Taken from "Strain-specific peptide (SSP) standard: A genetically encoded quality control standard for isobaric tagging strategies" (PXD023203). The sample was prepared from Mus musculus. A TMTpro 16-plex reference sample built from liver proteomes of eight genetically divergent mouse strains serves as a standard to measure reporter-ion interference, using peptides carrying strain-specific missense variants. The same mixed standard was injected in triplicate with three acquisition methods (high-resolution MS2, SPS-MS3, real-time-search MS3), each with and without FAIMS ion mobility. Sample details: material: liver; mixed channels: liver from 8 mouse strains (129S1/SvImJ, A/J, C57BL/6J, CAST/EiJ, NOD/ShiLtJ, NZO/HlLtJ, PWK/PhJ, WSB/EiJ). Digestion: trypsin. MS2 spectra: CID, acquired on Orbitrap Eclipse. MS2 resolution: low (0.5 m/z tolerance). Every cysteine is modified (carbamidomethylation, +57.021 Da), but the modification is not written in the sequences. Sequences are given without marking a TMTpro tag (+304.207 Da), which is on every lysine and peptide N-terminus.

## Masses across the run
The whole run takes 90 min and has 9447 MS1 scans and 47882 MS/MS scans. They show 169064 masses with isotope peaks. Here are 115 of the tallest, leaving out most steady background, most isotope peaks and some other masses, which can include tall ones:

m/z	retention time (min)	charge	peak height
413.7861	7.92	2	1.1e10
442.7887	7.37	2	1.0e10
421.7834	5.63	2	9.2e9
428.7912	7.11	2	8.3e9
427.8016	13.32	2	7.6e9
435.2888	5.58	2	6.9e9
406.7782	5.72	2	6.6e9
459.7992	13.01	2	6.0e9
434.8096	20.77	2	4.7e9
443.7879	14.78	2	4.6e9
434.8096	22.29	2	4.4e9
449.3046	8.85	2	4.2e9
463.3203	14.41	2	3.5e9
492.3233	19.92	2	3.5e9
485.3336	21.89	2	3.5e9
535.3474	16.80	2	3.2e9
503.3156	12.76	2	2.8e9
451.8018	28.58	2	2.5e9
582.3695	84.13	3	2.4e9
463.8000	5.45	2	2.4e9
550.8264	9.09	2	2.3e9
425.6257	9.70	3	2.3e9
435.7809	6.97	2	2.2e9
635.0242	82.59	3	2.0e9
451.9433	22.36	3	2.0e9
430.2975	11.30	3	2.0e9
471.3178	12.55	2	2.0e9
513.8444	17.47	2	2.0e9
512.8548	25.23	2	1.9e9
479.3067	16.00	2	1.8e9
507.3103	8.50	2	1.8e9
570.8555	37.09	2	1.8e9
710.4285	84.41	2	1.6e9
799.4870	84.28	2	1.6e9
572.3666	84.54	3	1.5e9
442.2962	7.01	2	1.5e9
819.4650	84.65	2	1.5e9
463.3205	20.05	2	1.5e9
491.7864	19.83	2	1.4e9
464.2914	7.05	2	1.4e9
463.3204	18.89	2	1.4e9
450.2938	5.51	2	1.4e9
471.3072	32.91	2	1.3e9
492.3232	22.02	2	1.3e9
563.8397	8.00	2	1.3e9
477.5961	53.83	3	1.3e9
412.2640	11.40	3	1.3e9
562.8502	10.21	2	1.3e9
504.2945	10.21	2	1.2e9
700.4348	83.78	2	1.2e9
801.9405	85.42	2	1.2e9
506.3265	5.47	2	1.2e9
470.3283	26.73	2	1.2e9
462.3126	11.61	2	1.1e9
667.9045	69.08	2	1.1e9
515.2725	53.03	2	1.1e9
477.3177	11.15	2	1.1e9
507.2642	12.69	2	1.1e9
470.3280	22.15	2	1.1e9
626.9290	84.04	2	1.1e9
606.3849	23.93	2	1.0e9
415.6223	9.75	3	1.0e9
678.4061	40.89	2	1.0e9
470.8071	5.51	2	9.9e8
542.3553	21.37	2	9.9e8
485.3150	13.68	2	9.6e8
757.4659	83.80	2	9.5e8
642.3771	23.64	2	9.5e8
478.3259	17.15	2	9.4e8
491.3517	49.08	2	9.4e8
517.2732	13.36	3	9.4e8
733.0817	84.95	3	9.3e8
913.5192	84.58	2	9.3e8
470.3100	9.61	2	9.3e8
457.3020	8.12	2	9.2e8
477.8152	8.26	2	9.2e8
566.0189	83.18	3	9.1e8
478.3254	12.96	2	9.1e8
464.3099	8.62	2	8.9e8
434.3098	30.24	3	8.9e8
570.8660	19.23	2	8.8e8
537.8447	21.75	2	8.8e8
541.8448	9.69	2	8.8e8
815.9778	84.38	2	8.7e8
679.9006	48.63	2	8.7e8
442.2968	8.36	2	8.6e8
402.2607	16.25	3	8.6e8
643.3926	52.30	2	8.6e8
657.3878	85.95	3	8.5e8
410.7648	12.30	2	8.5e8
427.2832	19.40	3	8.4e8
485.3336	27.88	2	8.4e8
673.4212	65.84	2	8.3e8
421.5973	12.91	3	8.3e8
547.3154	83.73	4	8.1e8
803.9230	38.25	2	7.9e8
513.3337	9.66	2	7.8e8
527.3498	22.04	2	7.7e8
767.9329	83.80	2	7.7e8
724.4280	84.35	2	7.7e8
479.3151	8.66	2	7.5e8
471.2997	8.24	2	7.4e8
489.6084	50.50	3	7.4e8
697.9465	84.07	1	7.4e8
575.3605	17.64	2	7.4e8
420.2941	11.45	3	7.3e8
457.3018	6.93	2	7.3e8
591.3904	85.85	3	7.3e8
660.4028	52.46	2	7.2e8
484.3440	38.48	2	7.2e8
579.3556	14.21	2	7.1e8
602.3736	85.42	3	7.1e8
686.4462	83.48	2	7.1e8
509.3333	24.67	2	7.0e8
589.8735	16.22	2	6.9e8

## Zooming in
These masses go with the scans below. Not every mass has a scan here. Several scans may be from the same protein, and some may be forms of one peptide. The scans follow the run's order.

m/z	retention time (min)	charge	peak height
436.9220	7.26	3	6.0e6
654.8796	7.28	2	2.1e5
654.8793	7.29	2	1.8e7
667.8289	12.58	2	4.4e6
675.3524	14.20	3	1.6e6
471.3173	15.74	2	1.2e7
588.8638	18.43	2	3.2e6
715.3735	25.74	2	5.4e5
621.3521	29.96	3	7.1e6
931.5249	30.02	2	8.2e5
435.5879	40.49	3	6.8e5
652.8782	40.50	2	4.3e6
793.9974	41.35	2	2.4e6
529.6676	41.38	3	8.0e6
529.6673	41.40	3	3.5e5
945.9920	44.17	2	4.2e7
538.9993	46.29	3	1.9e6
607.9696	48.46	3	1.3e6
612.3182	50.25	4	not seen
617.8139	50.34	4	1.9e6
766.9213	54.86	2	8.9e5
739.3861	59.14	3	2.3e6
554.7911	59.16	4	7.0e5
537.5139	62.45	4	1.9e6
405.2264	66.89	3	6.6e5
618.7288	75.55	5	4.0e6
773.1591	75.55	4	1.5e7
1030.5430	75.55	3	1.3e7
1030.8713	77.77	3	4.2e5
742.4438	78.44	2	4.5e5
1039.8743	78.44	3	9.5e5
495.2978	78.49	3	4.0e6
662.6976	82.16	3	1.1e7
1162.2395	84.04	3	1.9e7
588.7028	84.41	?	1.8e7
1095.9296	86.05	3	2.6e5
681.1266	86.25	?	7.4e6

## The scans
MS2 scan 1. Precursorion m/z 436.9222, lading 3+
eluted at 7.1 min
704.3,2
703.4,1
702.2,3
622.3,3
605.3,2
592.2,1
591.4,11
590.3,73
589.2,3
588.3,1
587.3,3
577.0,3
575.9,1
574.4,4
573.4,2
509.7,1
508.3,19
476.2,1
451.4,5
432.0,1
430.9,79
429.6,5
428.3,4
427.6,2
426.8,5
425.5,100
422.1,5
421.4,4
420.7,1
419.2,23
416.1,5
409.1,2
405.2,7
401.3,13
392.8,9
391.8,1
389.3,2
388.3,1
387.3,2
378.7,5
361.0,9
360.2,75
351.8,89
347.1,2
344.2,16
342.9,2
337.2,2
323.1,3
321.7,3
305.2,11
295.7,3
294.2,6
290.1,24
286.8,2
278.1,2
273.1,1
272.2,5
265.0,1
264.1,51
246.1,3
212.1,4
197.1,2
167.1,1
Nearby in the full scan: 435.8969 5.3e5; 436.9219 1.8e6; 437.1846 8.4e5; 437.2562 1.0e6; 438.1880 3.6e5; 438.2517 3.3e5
Top candidate: NGNPNGK
Estimated probability: 0.99
Annotation: [(430.9, "prec-H2O(3+)"), (360.2, "y4(2+)"), (590.3, "b3"), (419.2, "b1"), (508.3, "y2"), (344.2, "b4(2+)"), (401.3, "b5(2+)"), (591.4, "b3 13C"), (451.4, "y1"), (622.3, "y3"), (605.3, "y3-NH3")]

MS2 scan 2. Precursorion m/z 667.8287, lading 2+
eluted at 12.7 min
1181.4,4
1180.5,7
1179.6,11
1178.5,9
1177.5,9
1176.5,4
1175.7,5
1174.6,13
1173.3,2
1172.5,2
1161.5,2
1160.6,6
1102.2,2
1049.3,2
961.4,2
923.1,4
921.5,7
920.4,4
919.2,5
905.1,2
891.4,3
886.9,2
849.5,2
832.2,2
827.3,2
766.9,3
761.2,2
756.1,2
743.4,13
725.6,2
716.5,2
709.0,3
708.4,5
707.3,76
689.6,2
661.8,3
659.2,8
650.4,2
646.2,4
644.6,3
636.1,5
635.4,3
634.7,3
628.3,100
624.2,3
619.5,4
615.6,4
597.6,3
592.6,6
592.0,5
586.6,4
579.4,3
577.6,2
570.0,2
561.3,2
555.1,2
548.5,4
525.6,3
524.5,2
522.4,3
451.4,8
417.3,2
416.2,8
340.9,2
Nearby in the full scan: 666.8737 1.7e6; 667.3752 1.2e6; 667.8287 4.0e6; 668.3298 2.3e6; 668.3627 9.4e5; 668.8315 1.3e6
Top candidate: GS[Formyl]DDPDQIR
Estimated probability: 0.85
Annotation: [(628.3, "y5"), (707.3, "b4"), (743.4, "y6"), (416.2, "y3"), (1160.6, "b8"), (708.4, "b4 13C"), (919.2, "b6"), (417.3, "y3 13C"), (1161.5, "b8 13C")]

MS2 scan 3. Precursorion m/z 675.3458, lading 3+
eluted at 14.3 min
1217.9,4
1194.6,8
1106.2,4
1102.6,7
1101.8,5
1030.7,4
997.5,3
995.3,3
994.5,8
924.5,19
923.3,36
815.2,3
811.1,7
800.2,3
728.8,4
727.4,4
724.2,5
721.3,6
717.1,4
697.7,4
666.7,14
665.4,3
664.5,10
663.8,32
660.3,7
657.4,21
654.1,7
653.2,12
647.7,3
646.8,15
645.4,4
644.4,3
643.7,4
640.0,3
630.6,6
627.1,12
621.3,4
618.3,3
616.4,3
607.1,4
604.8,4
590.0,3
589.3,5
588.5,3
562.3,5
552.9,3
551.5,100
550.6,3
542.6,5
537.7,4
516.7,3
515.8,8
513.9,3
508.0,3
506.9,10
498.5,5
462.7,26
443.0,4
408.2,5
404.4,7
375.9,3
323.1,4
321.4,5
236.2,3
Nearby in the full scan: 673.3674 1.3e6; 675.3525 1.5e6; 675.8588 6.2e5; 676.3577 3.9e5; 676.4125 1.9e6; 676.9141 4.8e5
Top candidate: VPEGQSQAPSSTSTSTR
Estimated probability: 0.90
Annotation: [(551.5, "y5 or b8(2+)"), (923.3, "y9"), (462.7, "y9(2+)"), (924.5, "y9 13C"), (515.8, "b7(2+)"), (994.5, "y10"), (404.4, "b1"), (811.1, "y16(2+)"), (630.6, "b3"), (1101.8, "b8"), (1030.7, "b7")]

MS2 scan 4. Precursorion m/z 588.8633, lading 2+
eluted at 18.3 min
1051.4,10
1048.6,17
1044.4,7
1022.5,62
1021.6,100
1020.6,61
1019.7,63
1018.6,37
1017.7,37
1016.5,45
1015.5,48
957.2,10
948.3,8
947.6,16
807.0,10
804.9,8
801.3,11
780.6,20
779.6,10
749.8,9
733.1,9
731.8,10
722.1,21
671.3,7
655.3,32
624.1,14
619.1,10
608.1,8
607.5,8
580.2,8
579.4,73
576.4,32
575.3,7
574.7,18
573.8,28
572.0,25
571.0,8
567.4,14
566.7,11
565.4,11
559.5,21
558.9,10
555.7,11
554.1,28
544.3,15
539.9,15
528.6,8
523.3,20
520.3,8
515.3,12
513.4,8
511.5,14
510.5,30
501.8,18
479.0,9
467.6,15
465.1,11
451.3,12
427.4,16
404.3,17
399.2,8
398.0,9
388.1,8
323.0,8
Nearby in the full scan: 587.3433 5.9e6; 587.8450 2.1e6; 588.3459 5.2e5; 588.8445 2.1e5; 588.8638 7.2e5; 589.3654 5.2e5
Top candidate: not identified

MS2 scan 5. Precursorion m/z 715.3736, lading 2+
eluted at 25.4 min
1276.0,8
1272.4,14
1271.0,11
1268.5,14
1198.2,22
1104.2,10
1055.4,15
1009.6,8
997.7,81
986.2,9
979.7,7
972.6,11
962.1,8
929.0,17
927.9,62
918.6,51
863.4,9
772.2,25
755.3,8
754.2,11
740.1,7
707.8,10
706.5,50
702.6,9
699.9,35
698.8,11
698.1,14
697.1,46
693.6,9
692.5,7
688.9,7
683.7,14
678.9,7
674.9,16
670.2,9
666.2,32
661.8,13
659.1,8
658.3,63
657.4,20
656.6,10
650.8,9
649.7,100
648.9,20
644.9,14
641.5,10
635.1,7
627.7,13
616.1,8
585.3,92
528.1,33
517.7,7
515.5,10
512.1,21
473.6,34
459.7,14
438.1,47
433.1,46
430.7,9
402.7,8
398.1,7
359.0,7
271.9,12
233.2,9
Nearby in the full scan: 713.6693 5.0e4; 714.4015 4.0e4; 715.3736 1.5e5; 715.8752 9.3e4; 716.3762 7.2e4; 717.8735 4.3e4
Top candidate: QPQPYHNEL
Estimated probability: 0.99
Annotation: [(649.7, "b8(2+)"), (585.3, "b7(2+)"), (997.7, "y8"), (658.3, "b3"), (918.6, "b5"), (706.5, "prec-H2O(2+)"), (433.1, "b1"), (528.1, "b6(2+)"), (772.2, "y6"), (512.1, "y4"), (1055.4, "b6"), (754.2, "y6-H2O")]

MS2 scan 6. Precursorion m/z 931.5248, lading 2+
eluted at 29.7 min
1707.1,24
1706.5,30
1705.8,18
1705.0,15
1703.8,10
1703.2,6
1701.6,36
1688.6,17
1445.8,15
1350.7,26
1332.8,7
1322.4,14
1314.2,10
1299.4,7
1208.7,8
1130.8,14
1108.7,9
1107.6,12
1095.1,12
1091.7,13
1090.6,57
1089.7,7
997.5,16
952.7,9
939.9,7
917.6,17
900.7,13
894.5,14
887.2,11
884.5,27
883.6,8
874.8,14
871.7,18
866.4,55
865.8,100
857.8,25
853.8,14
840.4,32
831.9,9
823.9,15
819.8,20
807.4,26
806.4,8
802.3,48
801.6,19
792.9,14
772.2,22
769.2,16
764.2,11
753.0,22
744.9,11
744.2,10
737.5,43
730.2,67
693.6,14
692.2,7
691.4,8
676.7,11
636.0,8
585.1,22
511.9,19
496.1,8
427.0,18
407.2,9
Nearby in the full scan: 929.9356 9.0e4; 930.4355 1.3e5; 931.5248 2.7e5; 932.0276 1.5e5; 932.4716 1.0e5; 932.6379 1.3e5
Against scan 5, this peptide measures about 432.30 Da heavier. The peaks in common include that scan's y6 and y8. Shifted by that mass, divided by the ion's charge: scan 5's b3 to 1090.6 (b4 here), b5 to 1350.7 (b6 here), b7(2+) to 801.6 (b8(2+) here), b8(2+) to 865.8 (b9(2+) here).
Top candidate: KQPQPYHNEL
Estimated probability: 0.99
Annotation: [(865.8, "b9(2+)"), (1090.6, "b4"), (737.5, "b1"), (1350.7, "b6"), (772.2, "y6"), (801.6, "b8(2+)"), (997.5, "y8"), (1091.7, "b4 13C"), (1332.8, "b6-H2O")]

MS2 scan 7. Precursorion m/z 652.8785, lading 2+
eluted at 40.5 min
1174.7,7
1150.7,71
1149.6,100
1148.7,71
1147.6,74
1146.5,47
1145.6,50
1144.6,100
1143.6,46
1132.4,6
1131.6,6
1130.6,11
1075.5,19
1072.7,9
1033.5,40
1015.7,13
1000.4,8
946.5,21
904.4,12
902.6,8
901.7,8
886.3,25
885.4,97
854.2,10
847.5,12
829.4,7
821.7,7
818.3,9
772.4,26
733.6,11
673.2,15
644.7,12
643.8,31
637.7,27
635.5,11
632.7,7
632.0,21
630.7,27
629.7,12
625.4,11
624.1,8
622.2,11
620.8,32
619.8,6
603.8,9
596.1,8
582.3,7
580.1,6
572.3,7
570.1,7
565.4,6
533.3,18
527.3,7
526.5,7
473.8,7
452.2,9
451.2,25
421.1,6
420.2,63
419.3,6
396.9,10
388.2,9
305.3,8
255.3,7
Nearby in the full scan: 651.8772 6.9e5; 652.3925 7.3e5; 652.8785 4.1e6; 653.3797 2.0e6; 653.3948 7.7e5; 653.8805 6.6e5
Top candidate: DIVTNVSPR
Estimated probability: 0.99
Annotation: [(885.4, "y8"), (420.2, "b1"), (1033.5, "b7"), (643.8, "prec-H2O(2+)"), (772.4, "y7"), (886.3, "y8 13C"), (946.5, "b6"), (533.3, "b2"), (673.2, "y6"), (847.5, "b5"), (1130.6, "b8"), (733.6, "b4"), (829.4, "b5-H2O"), (572.3, "y5"), (1131.6, "b8 13C"), (421.1, "b1 13C")]

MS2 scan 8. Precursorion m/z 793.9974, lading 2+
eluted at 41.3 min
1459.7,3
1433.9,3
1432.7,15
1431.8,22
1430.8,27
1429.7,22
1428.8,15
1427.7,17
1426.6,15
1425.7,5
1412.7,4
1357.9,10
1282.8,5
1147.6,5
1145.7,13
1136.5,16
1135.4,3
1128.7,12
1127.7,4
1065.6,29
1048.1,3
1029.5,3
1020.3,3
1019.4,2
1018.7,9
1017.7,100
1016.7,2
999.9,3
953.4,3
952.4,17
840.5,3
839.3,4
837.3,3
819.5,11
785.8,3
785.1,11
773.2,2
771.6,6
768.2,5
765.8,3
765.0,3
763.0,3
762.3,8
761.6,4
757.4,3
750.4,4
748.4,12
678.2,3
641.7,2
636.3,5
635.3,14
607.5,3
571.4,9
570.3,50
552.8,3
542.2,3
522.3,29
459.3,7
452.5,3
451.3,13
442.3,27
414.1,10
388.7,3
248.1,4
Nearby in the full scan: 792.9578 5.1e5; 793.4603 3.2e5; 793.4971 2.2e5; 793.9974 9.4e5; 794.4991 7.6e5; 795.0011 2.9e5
Top candidate: HQPTAIIAK
Estimated probability: 0.99
Annotation: [(1017.7, "y7"), (570.3, "b2"), (1065.6, "b7"), (522.3, "y2"), (442.3, "b1"), (952.4, "b6"), (1136.5, "b8"), (635.3, "y3"), (1145.7, "y8"), (451.3, "y1"), (748.4, "y4"), (1128.7, "y8-NH3"), (785.1, "prec-H2O(2+)"), (819.5, "y5"), (414.1, "a1"), (571.4, "b2 13C"), (1018.7, "y7 13C"), (768.2, "b4"), (636.3, "y3 13C"), (839.3, "b5"), (750.4, "b4-H2O"), (1127.7, "y8-H2O"), (953.4, "b6 13C"), (542.2, "a2"), (452.5, "y1 13C")]

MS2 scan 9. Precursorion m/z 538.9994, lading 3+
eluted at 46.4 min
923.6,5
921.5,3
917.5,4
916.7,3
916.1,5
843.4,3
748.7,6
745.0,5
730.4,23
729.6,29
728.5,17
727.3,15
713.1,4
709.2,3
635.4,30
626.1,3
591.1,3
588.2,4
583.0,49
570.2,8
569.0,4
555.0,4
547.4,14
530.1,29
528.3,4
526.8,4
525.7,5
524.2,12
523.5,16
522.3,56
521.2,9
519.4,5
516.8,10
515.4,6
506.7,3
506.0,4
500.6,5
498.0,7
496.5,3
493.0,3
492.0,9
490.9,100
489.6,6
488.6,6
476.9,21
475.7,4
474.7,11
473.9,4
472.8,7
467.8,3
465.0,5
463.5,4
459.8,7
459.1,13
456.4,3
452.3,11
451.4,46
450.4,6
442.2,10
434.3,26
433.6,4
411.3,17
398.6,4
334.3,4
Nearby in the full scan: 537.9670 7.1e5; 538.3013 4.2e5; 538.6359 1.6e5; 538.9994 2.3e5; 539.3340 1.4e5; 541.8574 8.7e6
Against scan 8, the neutral mass is about 28.00 Da heavier. The peaks in common include scan 8's b1, b2, y1, y2 and y3.
Top candidate: HQPT[Formyl]AIIAK
Estimated probability: 0.90
Annotation: [(490.9, "b6(2+)"), (522.3, "y2"), (583.0, "b8(2+)"), (451.4, "y1"), (635.4, "y3"), (434.3, "b5(2+)"), (547.4, "b7(2+)"), (474.7, "y6(2+)"), (452.3, "y1 13C"), (442.2, "b1"), (570.2, "b2"), (398.6, "b4(2+)")]

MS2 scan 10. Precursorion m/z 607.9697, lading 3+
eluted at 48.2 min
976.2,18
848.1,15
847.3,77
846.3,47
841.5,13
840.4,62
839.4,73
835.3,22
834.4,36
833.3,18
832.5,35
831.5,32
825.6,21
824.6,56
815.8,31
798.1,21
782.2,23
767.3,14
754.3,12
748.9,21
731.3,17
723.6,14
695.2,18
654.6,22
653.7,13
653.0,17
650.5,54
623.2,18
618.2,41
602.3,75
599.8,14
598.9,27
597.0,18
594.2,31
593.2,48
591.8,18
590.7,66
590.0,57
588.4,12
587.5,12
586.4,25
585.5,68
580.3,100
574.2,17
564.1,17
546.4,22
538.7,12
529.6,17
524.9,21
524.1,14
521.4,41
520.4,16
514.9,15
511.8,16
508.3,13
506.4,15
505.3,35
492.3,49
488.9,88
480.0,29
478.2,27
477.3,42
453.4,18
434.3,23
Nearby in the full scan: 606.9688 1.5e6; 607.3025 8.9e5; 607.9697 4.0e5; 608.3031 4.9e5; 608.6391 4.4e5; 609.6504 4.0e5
Top candidate: EALIDHGEEFSDR
Estimated probability: 0.99
Annotation: [(488.9, "y8(2+)"), (839.4, "y7"), (585.5, "b8(2+)"), (824.6, "b12(2+)"), (492.3, "b6(2+)"), (846.3, "b5"), (477.3, "a2"), (618.2, "b3"), (505.3, "b2"), (782.2, "y6"), (434.3, "b1"), (546.4, "y9(2+)"), (976.2, "y8"), (731.3, "b4"), (653.0, "y5"), (506.4, "b2 13C"), (524.1, "y4"), (723.6, "b10(2+)")]

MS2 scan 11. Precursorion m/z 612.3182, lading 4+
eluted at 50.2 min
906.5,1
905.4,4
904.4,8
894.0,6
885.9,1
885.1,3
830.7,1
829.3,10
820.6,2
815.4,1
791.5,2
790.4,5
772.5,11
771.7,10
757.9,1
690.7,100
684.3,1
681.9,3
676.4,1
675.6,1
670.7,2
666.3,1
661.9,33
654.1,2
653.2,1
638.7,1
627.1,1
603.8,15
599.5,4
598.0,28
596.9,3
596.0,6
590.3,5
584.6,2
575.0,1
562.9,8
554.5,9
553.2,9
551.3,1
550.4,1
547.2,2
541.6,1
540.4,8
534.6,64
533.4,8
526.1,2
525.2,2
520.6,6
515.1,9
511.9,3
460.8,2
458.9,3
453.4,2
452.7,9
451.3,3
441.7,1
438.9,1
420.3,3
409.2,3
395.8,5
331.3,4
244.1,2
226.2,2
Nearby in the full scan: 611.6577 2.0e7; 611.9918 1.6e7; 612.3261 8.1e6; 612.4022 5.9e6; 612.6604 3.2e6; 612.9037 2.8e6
Top candidate: DIQENYGQDYVHTQK
Estimated probability: 0.99
Annotation: [(690.7, "y9(2+)"), (534.6, "b6(2+)"), (661.9, "y8(2+)"), (598.0, "y7(2+)"), (829.3, "y11(2+)"), (771.7, "y10(2+)"), (553.2, "y11(3+)"), (515.1, "y10(3+) or b2-H2O"), (452.7, "b5(2+)"), (562.9, "b7(2+)"), (540.4, "y6(2+)"), (904.4, "b5"), (533.4, "b2"), (790.4, "b4"), (905.4, "b5 13C"), (458.9, "y5(2+)"), (420.3, "b1"), (409.2, "y4(2+)"), (451.3, "y1"), (791.5, "b4 13C")]

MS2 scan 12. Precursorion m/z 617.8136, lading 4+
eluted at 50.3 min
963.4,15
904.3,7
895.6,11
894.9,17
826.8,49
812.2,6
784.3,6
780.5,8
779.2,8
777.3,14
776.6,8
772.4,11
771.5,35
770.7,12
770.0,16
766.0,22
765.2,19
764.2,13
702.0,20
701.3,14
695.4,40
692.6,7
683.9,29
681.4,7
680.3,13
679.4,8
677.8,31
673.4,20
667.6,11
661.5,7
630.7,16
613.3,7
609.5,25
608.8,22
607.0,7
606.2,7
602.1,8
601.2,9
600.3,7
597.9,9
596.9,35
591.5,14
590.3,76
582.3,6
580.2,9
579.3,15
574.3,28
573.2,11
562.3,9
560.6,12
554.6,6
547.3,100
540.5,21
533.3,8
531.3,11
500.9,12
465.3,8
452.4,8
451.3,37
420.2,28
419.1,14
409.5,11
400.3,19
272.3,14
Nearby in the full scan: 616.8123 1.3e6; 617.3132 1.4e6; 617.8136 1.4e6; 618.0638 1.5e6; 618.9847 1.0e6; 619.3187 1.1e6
Compared with scan 11, the neutral mass is about 21.98 Da heavier. The peaks in common include that scan's b1, b2, y1 and y6(2+). Moved by the same mass, divided by the ion's charge: that scan's y7(2+) to 608.8, y9(2+) to 701.3.
Top candidate: DIQENYGQDYVHTQK with a sodium ion in place of a proton (+21.982 Da); the site is not settled
Estimated probability: 0.90
Annotation: [(826.8, "b11(2+)"), (695.4, "b9(2+)"), (451.3, "y1"), (420.2, "b1"), (608.8, "y7(2+)"), (540.5, "y6(2+)"), (894.9, "b12(2+)"), (579.3, "y2"), (701.3, "y9(2+)"), (680.3, "y3"), (533.3, "b2"), (452.4, "y1 13C"), (681.4, "y3 13C"), (661.5, "b3"), (613.3, "prec-H2O(4+)")]

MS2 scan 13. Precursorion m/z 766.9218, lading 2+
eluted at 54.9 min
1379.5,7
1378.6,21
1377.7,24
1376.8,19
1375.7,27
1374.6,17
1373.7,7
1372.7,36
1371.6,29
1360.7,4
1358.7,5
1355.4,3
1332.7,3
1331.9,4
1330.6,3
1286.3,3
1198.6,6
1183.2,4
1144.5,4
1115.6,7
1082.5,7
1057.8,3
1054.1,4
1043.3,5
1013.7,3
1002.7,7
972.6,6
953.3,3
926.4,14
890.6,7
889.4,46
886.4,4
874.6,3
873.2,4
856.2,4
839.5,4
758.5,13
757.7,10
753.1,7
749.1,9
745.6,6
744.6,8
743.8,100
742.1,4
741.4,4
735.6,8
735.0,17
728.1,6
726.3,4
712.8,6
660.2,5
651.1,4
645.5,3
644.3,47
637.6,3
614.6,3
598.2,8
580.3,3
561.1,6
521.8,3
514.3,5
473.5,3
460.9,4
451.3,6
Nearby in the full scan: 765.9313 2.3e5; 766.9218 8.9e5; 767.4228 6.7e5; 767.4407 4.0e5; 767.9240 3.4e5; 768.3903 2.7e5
Top candidate: GQAVNDLIT[Formyl]NR
Estimated probability: 0.80
Annotation: [(644.3, "y5"), (889.4, "b6"), (757.7, "prec-H2O(2+)"), (1115.6, "b8"), (1002.7, "b7"), (890.6, "b6 13C"), (972.6, "y8"), (1358.7, "b10"), (741.4, "y6-H2O"), (645.5, "y5 13C")]

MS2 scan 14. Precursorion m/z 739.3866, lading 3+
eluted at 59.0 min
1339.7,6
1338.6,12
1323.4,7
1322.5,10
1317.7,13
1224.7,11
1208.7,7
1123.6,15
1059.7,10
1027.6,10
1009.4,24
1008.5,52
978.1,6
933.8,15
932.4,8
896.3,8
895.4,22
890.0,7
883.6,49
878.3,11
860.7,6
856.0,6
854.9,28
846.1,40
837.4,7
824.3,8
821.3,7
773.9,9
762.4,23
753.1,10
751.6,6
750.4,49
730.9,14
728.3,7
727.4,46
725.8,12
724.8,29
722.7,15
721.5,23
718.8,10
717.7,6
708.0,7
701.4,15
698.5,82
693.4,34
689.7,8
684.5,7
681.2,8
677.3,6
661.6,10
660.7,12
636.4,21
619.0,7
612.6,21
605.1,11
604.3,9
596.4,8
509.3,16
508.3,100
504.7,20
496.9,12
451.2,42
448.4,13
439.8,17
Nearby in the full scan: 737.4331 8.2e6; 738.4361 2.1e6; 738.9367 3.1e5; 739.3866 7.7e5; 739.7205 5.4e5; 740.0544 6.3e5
Top candidate: DQEFAIDTNGAGGQGK
Estimated probability: 0.99
Annotation: [(508.3, "y2"), (698.5, "b10(2+)"), (1008.5, "b6"), (750.4, "y5"), (883.6, "b15(2+)"), (451.2, "y1"), (846.1, "b14-H2O(2+)"), (693.4, "y4"), (724.8, "b11-H2O(2+)"), (854.9, "b14(2+)"), (1009.4, "b6 13C"), (762.4, "b12(2+)"), (895.4, "b5"), (612.6, "b8(2+)"), (636.4, "y3"), (439.8, "y7(2+)"), (509.3, "y2 13C"), (1123.6, "b7"), (1338.6, "b9"), (496.9, "y8(2+)"), (1224.7, "b8"), (605.1, "y10(2+)"), (878.3, "b5-NH3 or y7"), (896.3, "b5 13C"), (824.3, "b4"), (821.3, "y6"), (890.0, "y15-H2O(2+)"), (1208.7, "y10"), (751.6, "y5 13C"), (677.3, "b3"), (1339.7, "b9 13C")]

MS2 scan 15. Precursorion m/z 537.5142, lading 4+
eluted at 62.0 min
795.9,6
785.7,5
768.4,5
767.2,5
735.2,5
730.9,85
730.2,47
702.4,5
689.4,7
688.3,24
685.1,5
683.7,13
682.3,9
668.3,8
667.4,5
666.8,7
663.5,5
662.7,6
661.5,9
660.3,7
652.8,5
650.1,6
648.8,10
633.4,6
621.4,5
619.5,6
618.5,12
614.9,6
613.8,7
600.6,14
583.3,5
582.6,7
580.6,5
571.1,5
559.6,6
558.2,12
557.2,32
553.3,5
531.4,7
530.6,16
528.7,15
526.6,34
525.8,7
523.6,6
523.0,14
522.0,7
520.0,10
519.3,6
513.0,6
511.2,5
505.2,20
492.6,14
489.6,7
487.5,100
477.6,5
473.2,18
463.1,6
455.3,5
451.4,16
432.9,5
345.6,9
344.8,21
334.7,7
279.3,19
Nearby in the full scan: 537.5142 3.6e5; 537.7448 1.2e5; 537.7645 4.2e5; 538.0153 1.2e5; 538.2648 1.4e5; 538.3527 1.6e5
Top candidate: N[Deamidated]HMPYTDAMIHEVQR
Estimated probability: 0.95
Annotation: [(487.5, "y12(3+)"), (730.2, "y12(2+)"), (557.2, "b2"), (688.3, "b3"), (344.8, "b3(2+)"), (279.3, "b2(2+)"), (492.6, "y8(2+)"), (600.6, "y10(2+)"), (683.7, "b9(2+)"), (618.5, "b8(2+)"), (558.2, "b2 13C"), (682.3, "y11(2+)"), (668.3, "y5"), (660.3, "a3"), (689.4, "b3 13C")]

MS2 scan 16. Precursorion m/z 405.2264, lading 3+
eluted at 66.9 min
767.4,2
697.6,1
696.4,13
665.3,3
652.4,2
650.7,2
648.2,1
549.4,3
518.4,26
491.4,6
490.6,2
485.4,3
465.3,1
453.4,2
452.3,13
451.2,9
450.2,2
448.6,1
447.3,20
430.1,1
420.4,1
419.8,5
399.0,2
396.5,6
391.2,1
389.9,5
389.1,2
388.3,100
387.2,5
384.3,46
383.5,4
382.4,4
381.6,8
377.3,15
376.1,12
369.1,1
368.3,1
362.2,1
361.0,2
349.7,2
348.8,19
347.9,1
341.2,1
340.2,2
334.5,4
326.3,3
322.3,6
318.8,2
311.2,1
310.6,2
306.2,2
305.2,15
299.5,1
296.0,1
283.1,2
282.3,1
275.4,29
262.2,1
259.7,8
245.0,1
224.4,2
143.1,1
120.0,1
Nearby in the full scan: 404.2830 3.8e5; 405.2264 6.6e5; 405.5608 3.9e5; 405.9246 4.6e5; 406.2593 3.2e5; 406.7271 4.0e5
Top candidate: FPFAANSR
Estimated probability: 0.99
Annotation: [(384.3, "b4(2+)"), (275.4, "b2(2+)"), (518.4, "y5"), (447.3, "y4"), (348.8, "b3(2+)"), (696.4, "b3"), (452.3, "b1"), (376.1, "y3"), (259.7, "y5(2+)"), (381.6, "y7(2+)"), (419.8, "b5(2+)"), (665.3, "y6"), (549.4, "b2"), (767.4, "b4"), (453.4, "b1 13C"), (697.6, "b3 13C")]

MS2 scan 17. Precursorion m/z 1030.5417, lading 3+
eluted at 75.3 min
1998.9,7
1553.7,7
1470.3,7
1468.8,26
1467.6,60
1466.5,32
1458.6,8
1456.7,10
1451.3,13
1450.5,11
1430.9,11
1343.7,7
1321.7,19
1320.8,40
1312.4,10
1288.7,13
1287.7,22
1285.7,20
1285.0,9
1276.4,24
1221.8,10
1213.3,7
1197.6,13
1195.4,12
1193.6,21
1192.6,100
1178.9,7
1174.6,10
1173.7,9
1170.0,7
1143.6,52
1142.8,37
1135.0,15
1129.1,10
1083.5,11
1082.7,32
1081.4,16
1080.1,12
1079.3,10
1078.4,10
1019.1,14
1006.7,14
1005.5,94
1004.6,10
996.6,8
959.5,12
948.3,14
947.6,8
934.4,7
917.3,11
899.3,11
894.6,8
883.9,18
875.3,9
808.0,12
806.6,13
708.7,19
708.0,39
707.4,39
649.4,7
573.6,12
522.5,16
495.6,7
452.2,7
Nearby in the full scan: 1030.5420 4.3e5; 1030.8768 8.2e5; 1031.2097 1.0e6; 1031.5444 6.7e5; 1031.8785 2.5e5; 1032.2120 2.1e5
Top candidate: TSRPENAIIYSNNEDFQVGQAK
Estimated probability: 0.99
Annotation: [(707.4, "y4"), (1142.8, "b17(2+)"), (522.5, "y2"), (1081.4, "y7"), (806.6, "y5"), (917.3, "y6-NH3"), (1078.4, "b16(2+)"), (875.3, "b5"), (1285.0, "b20(2+)"), (1173.7, "b8"), (947.6, "b14(2+)"), (495.6, "b6(2+)"), (649.4, "b3"), (1553.7, "y11"), (934.4, "y6")]

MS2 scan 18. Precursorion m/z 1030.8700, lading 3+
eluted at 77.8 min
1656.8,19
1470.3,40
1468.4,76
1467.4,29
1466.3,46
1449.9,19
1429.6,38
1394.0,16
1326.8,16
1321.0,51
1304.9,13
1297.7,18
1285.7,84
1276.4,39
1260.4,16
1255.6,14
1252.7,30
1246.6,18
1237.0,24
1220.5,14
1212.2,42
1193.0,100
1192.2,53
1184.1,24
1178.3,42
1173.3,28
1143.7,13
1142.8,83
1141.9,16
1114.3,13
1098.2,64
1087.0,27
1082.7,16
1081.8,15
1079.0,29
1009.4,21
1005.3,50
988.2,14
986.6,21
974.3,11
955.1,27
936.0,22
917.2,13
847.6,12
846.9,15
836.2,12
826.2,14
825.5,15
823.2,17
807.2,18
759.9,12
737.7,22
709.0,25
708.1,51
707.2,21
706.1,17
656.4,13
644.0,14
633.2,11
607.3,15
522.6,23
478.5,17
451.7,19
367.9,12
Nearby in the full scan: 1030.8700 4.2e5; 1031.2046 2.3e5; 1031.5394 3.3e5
Top candidate: TSRPENAIIYSNNEDFQVGQ[Deamidated]AK
Estimated probability: 0.70
Lower-ranked matches: TSRPENAIIYSN[Deamidated]NEDFQVGQAK (0.10); TSRPENAIIYSNN[Deamidated]EDFQVGQAK (0.10)
The site of the modification is ambiguous.
Annotation under the best match: [(1142.8, "b17(2+)"), (1192.2, "b18(2+)"), (1321.0, "b21(2+)"), (708.1, "y4"), (1005.3, "b15(2+)"), (1173.3, "b8"), (709.0, "y4 13C"), (807.2, "y5"), (825.5, "b12(2+)"), (644.0, "b9(2+)"), (1220.5, "b19(2+)"), (917.2, "y6-H2O"), (759.9, "b11-H2O(2+)"), (633.2, "y3-H2O")]

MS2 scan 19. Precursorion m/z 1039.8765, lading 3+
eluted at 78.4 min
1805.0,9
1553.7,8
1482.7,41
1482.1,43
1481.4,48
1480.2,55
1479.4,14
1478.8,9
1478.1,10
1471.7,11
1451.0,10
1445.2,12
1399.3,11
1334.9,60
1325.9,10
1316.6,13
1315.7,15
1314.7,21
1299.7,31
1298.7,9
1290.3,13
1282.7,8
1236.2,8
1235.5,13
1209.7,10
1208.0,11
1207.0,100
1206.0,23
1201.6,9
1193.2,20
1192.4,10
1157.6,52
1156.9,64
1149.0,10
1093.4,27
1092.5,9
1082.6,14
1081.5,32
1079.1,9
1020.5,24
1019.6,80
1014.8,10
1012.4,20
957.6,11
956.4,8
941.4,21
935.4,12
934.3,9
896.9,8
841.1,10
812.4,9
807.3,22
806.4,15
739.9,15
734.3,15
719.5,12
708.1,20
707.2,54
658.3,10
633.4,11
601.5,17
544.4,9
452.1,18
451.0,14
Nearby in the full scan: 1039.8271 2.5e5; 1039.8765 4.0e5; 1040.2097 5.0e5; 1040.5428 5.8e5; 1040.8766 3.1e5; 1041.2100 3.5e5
Top candidate: TS[Formyl]RPENAIIYSNNEDFQVGQAK
Estimated probability: 0.45
Lower-ranked matches: T[Formyl]SRPENAIIYSNNEDFQVGQAK (0.40)
The site of the modification is ambiguous.
Annotation under the best match: [(1156.9, "b17(2+)"), (707.2, "y4"), (1081.5, "y7"), (1206.0, "b18(2+)"), (1314.7, "b9"), (708.1, "y4 13C"), (452.1, "b5(2+)"), (601.5, "b8(2+)"), (1315.7, "b9 13C"), (806.4, "y5"), (451.0, "y1"), (1082.6, "y7 13C"), (633.4, "y3-NH3"), (1092.5, "b16(2+)"), (1298.7, "b20(2+)"), (1201.6, "b8"), (934.3, "y6"), (1553.7, "y11"), (896.9, "b13(2+)")]

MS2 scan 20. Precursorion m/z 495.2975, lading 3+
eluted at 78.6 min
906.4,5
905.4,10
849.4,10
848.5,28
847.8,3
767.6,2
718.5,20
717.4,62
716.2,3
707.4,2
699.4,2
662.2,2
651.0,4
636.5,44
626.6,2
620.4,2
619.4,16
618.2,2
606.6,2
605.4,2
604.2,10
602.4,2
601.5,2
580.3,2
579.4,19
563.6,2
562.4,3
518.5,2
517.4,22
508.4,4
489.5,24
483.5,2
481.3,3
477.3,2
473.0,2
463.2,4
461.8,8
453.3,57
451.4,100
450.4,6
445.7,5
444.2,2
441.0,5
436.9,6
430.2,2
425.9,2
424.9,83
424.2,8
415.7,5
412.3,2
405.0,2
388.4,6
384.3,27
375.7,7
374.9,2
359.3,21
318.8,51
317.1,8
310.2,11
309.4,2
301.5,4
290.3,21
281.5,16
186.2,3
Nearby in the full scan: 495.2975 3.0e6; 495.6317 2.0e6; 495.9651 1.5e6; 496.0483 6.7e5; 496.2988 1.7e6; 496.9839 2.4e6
Top candidate: VAELMGQK
Estimated probability: 0.98
Annotation: [(451.4, "y1"), (424.9, "b5(2+)"), (717.4, "b4"), (453.3, "b6(2+)"), (318.8, "y3(2+)"), (636.5, "y3"), (848.5, "b5"), (384.3, "y4(2+)"), (489.5, "prec-H2O(3+)"), (517.4, "b7(2+)"), (359.3, "b4(2+)"), (290.3, "y2(2+)"), (718.5, "b4 13C"), (579.4, "y2"), (619.4, "y3-NH3"), (905.4, "b6"), (849.4, "b5 13C"), (604.2, "b3"), (906.4, "b6 13C"), (441.0, "y5(2+)"), (562.4, "y2-NH3"), (620.4, "y3-NH3 13C"), (767.6, "y4"), (580.3, "y2 13C"), (699.4, "b4-H2O"), (605.4, "b3 13C")]

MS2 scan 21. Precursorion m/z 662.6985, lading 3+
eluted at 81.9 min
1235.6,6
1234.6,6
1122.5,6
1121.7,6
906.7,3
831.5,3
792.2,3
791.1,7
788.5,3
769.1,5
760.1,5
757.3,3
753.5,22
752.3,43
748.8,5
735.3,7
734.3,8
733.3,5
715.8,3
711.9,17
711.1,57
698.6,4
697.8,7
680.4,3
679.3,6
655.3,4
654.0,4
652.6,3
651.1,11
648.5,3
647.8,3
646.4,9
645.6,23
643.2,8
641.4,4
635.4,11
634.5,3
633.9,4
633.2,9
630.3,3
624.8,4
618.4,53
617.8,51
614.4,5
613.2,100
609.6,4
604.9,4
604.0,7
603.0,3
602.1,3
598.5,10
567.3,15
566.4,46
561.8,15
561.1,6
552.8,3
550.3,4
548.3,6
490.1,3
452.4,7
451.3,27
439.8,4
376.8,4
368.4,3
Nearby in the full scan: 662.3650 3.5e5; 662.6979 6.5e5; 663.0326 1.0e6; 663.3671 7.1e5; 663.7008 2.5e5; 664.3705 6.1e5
Top candidate: TNITGSQDIWDK
Estimated probability: 0.99
Annotation: [(711.1, "b10(2+)"), (617.8, "b9(2+)"), (566.4, "y2"), (752.3, "y3"), (451.3, "y1"), (753.5, "y3 13C"), (567.3, "y2 13C"), (598.5, "y7(2+)"), (633.2, "b3"), (452.4, "y1 13C"), (548.3, "y2-H2O"), (1121.7, "b8"), (1234.6, "b9"), (1235.6, "b9 13C"), (439.8, "b6(2+)")]

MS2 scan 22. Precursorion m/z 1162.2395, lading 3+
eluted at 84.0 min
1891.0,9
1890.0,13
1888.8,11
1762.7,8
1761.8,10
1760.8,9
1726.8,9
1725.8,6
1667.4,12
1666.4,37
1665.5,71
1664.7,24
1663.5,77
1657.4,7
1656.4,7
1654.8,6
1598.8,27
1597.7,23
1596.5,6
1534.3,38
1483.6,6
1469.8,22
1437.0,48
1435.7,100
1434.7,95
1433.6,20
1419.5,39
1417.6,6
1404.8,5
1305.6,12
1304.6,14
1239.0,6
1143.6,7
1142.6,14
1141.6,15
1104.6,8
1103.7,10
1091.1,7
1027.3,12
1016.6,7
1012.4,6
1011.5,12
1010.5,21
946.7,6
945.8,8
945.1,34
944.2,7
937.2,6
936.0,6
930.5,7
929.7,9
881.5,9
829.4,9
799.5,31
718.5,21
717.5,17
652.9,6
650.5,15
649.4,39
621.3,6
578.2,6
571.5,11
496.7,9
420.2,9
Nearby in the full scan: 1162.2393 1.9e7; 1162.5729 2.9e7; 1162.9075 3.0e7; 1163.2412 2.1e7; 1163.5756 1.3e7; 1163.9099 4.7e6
Top candidate: DTGAPTYMYEYQYYPSFSSPQRPK
Estimated probability: 0.99
Annotation: [(1435.7, "y10 13C"), (1434.7, "y10"), (649.4, "b4"), (945.1, "y13(2+)"), (799.5, "y11(2+)"), (1598.8, "y11 13C"), (1597.7, "y11"), (1010.5, "b7"), (1433.6, "b10"), (1141.6, "b8"), (650.5, "b4 13C"), (1304.6, "b9"), (1890.0, "y13 13C"), (1305.6, "b9 13C"), (1011.5, "b7 13C"), (1888.8, "y13"), (571.5, "b8(2+)"), (1103.7, "y7"), (1761.8, "y12 13C"), (929.7, "y5"), (1760.8, "y12"), (829.4, "b6-H2O"), (420.2, "b1"), (1104.6, "y7 13C"), (1016.6, "y6"), (1091.1, "y15(2+)"), (930.5, "y5 13C"), (1596.5, "b11"), (652.9, "b9(2+)"), (621.3, "a4"), (578.2, "b3")]

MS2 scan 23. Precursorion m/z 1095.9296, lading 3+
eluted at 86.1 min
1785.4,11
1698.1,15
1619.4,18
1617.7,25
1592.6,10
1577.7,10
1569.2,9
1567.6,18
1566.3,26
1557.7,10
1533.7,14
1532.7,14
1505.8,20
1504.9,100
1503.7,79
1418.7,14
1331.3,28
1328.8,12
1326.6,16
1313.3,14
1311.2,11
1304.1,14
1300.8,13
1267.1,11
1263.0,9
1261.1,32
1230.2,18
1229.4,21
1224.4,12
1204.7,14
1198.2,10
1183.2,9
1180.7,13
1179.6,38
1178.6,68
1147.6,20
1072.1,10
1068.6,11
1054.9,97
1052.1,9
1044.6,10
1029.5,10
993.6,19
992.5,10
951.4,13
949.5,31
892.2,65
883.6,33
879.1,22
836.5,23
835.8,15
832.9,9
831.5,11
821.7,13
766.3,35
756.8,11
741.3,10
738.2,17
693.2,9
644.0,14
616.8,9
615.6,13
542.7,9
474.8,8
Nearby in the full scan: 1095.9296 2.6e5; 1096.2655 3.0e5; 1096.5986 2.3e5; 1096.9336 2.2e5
Top candidate: GLWAVVNNAGVFHLPIDGELIPMSIYR
Estimated probability: 0.99
Annotation: [(1504.9, "a12"), (1054.9, "b17(2+)"), (1503.7, "y13"), (1178.6, "y10 or y21(2+)"), (892.2, "b14(2+)"), (766.3, "y6"), (1261.1, "b21(2+)"), (1147.6, "b19(2+)"), (835.8, "b13(2+)"), (1532.7, "b12"), (1418.7, "b24(2+)"), (1313.3, "y24(2+)"), (1533.7, "b12 13C"), (951.4, "y16(2+)"), (831.5, "b5"), (1044.6, "b7"), (992.5, "y8"), (1029.5, "y18(2+)")]

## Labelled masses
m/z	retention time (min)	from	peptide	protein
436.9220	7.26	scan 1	NGNPNGK	Ces1f
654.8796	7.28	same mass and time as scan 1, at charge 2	NGNPNGK	Ces1f
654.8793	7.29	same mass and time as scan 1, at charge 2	NGNPNGK	Ces1f
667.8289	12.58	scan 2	GS[Formyl]DDPDQIR	Ces1f
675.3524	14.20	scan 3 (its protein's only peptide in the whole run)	VPEGQSQAPSSTSTSTR	Akap13 (rests on one peptide)
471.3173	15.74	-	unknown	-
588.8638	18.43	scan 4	unknown	-
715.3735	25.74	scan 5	QPQPYHNEL	Ces1f
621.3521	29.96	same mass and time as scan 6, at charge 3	KQPQPYHNEL	Ces1f
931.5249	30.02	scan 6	KQPQPYHNEL	Ces1f
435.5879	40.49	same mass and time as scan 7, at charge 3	DIVTNVSPR	Dpyd
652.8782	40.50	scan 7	DIVTNVSPR	Dpyd
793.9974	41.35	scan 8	HQPTAIIAK	Tkt
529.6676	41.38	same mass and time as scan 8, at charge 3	HQPTAIIAK	Tkt
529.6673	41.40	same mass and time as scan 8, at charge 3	HQPTAIIAK	Tkt
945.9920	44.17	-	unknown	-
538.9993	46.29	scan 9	HQPT[Formyl]AIIAK	Tkt
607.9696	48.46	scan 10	EALIDHGEEFSDR	Cyp2c39
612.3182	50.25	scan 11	DIQENYGQDYVHTQK	Hsd17b2
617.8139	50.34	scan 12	DIQENYGQDYVHTQK + a sodium ion in place of a proton (+21.982 Da) (site open)	Hsd17b2
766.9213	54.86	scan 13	GQAVNDLIT[Formyl]NR (uncertain)	Ces1f, if the peptide is right
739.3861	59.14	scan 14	DQEFAIDTNGAGGQGK	Flnb
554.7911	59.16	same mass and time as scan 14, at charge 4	DQEFAIDTNGAGGQGK	Flnb
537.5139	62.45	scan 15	N[Deamidated]HMPYTDAMIHEVQR	Cyp2c39
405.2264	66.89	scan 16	FPFAANSR	Dld
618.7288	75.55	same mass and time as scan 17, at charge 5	TSRPENAIIYSNNEDFQVGQAK	Tkt
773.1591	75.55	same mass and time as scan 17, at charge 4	TSRPENAIIYSNNEDFQVGQAK	Tkt
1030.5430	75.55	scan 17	TSRPENAIIYSNNEDFQVGQAK	Tkt
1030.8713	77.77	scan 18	TSRPENAIIYSNNEDFQVGQ[Deamidated]AK (site uncertain)	Tkt
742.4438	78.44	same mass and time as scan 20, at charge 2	VAELMGQK	Dpyd
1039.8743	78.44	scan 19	TS[Formyl]RPENAIIYSNNEDFQVGQAK (site uncertain)	Tkt
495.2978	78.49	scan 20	VAELMGQK	Dpyd
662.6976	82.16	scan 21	TNITGSQDIWDK	Hsd17b2
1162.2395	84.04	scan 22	DTGAPTYMYEYQYYPSFSSPQRPK	Ces1f
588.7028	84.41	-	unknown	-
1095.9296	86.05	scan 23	GLWAVVNNAGVFHLPIDGELIPMSIYR	Hsd17b2
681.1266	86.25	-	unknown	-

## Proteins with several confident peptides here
- Scans 1, 2, 5, 6 and 22: 5 peptides of Carboxylesterase 1F (Ces1f, Q91WU0). These scans cover residues 404-412, 437-460, 504-510 and 552-561 of its 561 residues. Scan 13 may belong here too.
- Scans 7 and 20: 2 peptides of Dihydropyrimidine dehydrogenase [NADP(+)] (Dpyd, Q8CHR6). These scans cover residues 581-589 and 868-875 of its 1025 residues.
- Scans 8, 9, 17, 18 and 19: 2 peptides of Transketolase (Tkt, P40142). These scans cover residues 233-241 and 472-493 of its 623 residues.
- Scans 10 and 15: 2 peptides of Cytochrome P450 2C39 (Cyp2c39, P56656). These scans cover residues 85-97 and 343-357 of its 490 residues.
- Scans 11, 12, 21 and 23: 3 peptides of Estradiol 17-beta-dehydrogenase 2 (Hsd17b2, P51658). These scans cover residues 161-187, 268-279 and 291-305 of its 381 residues.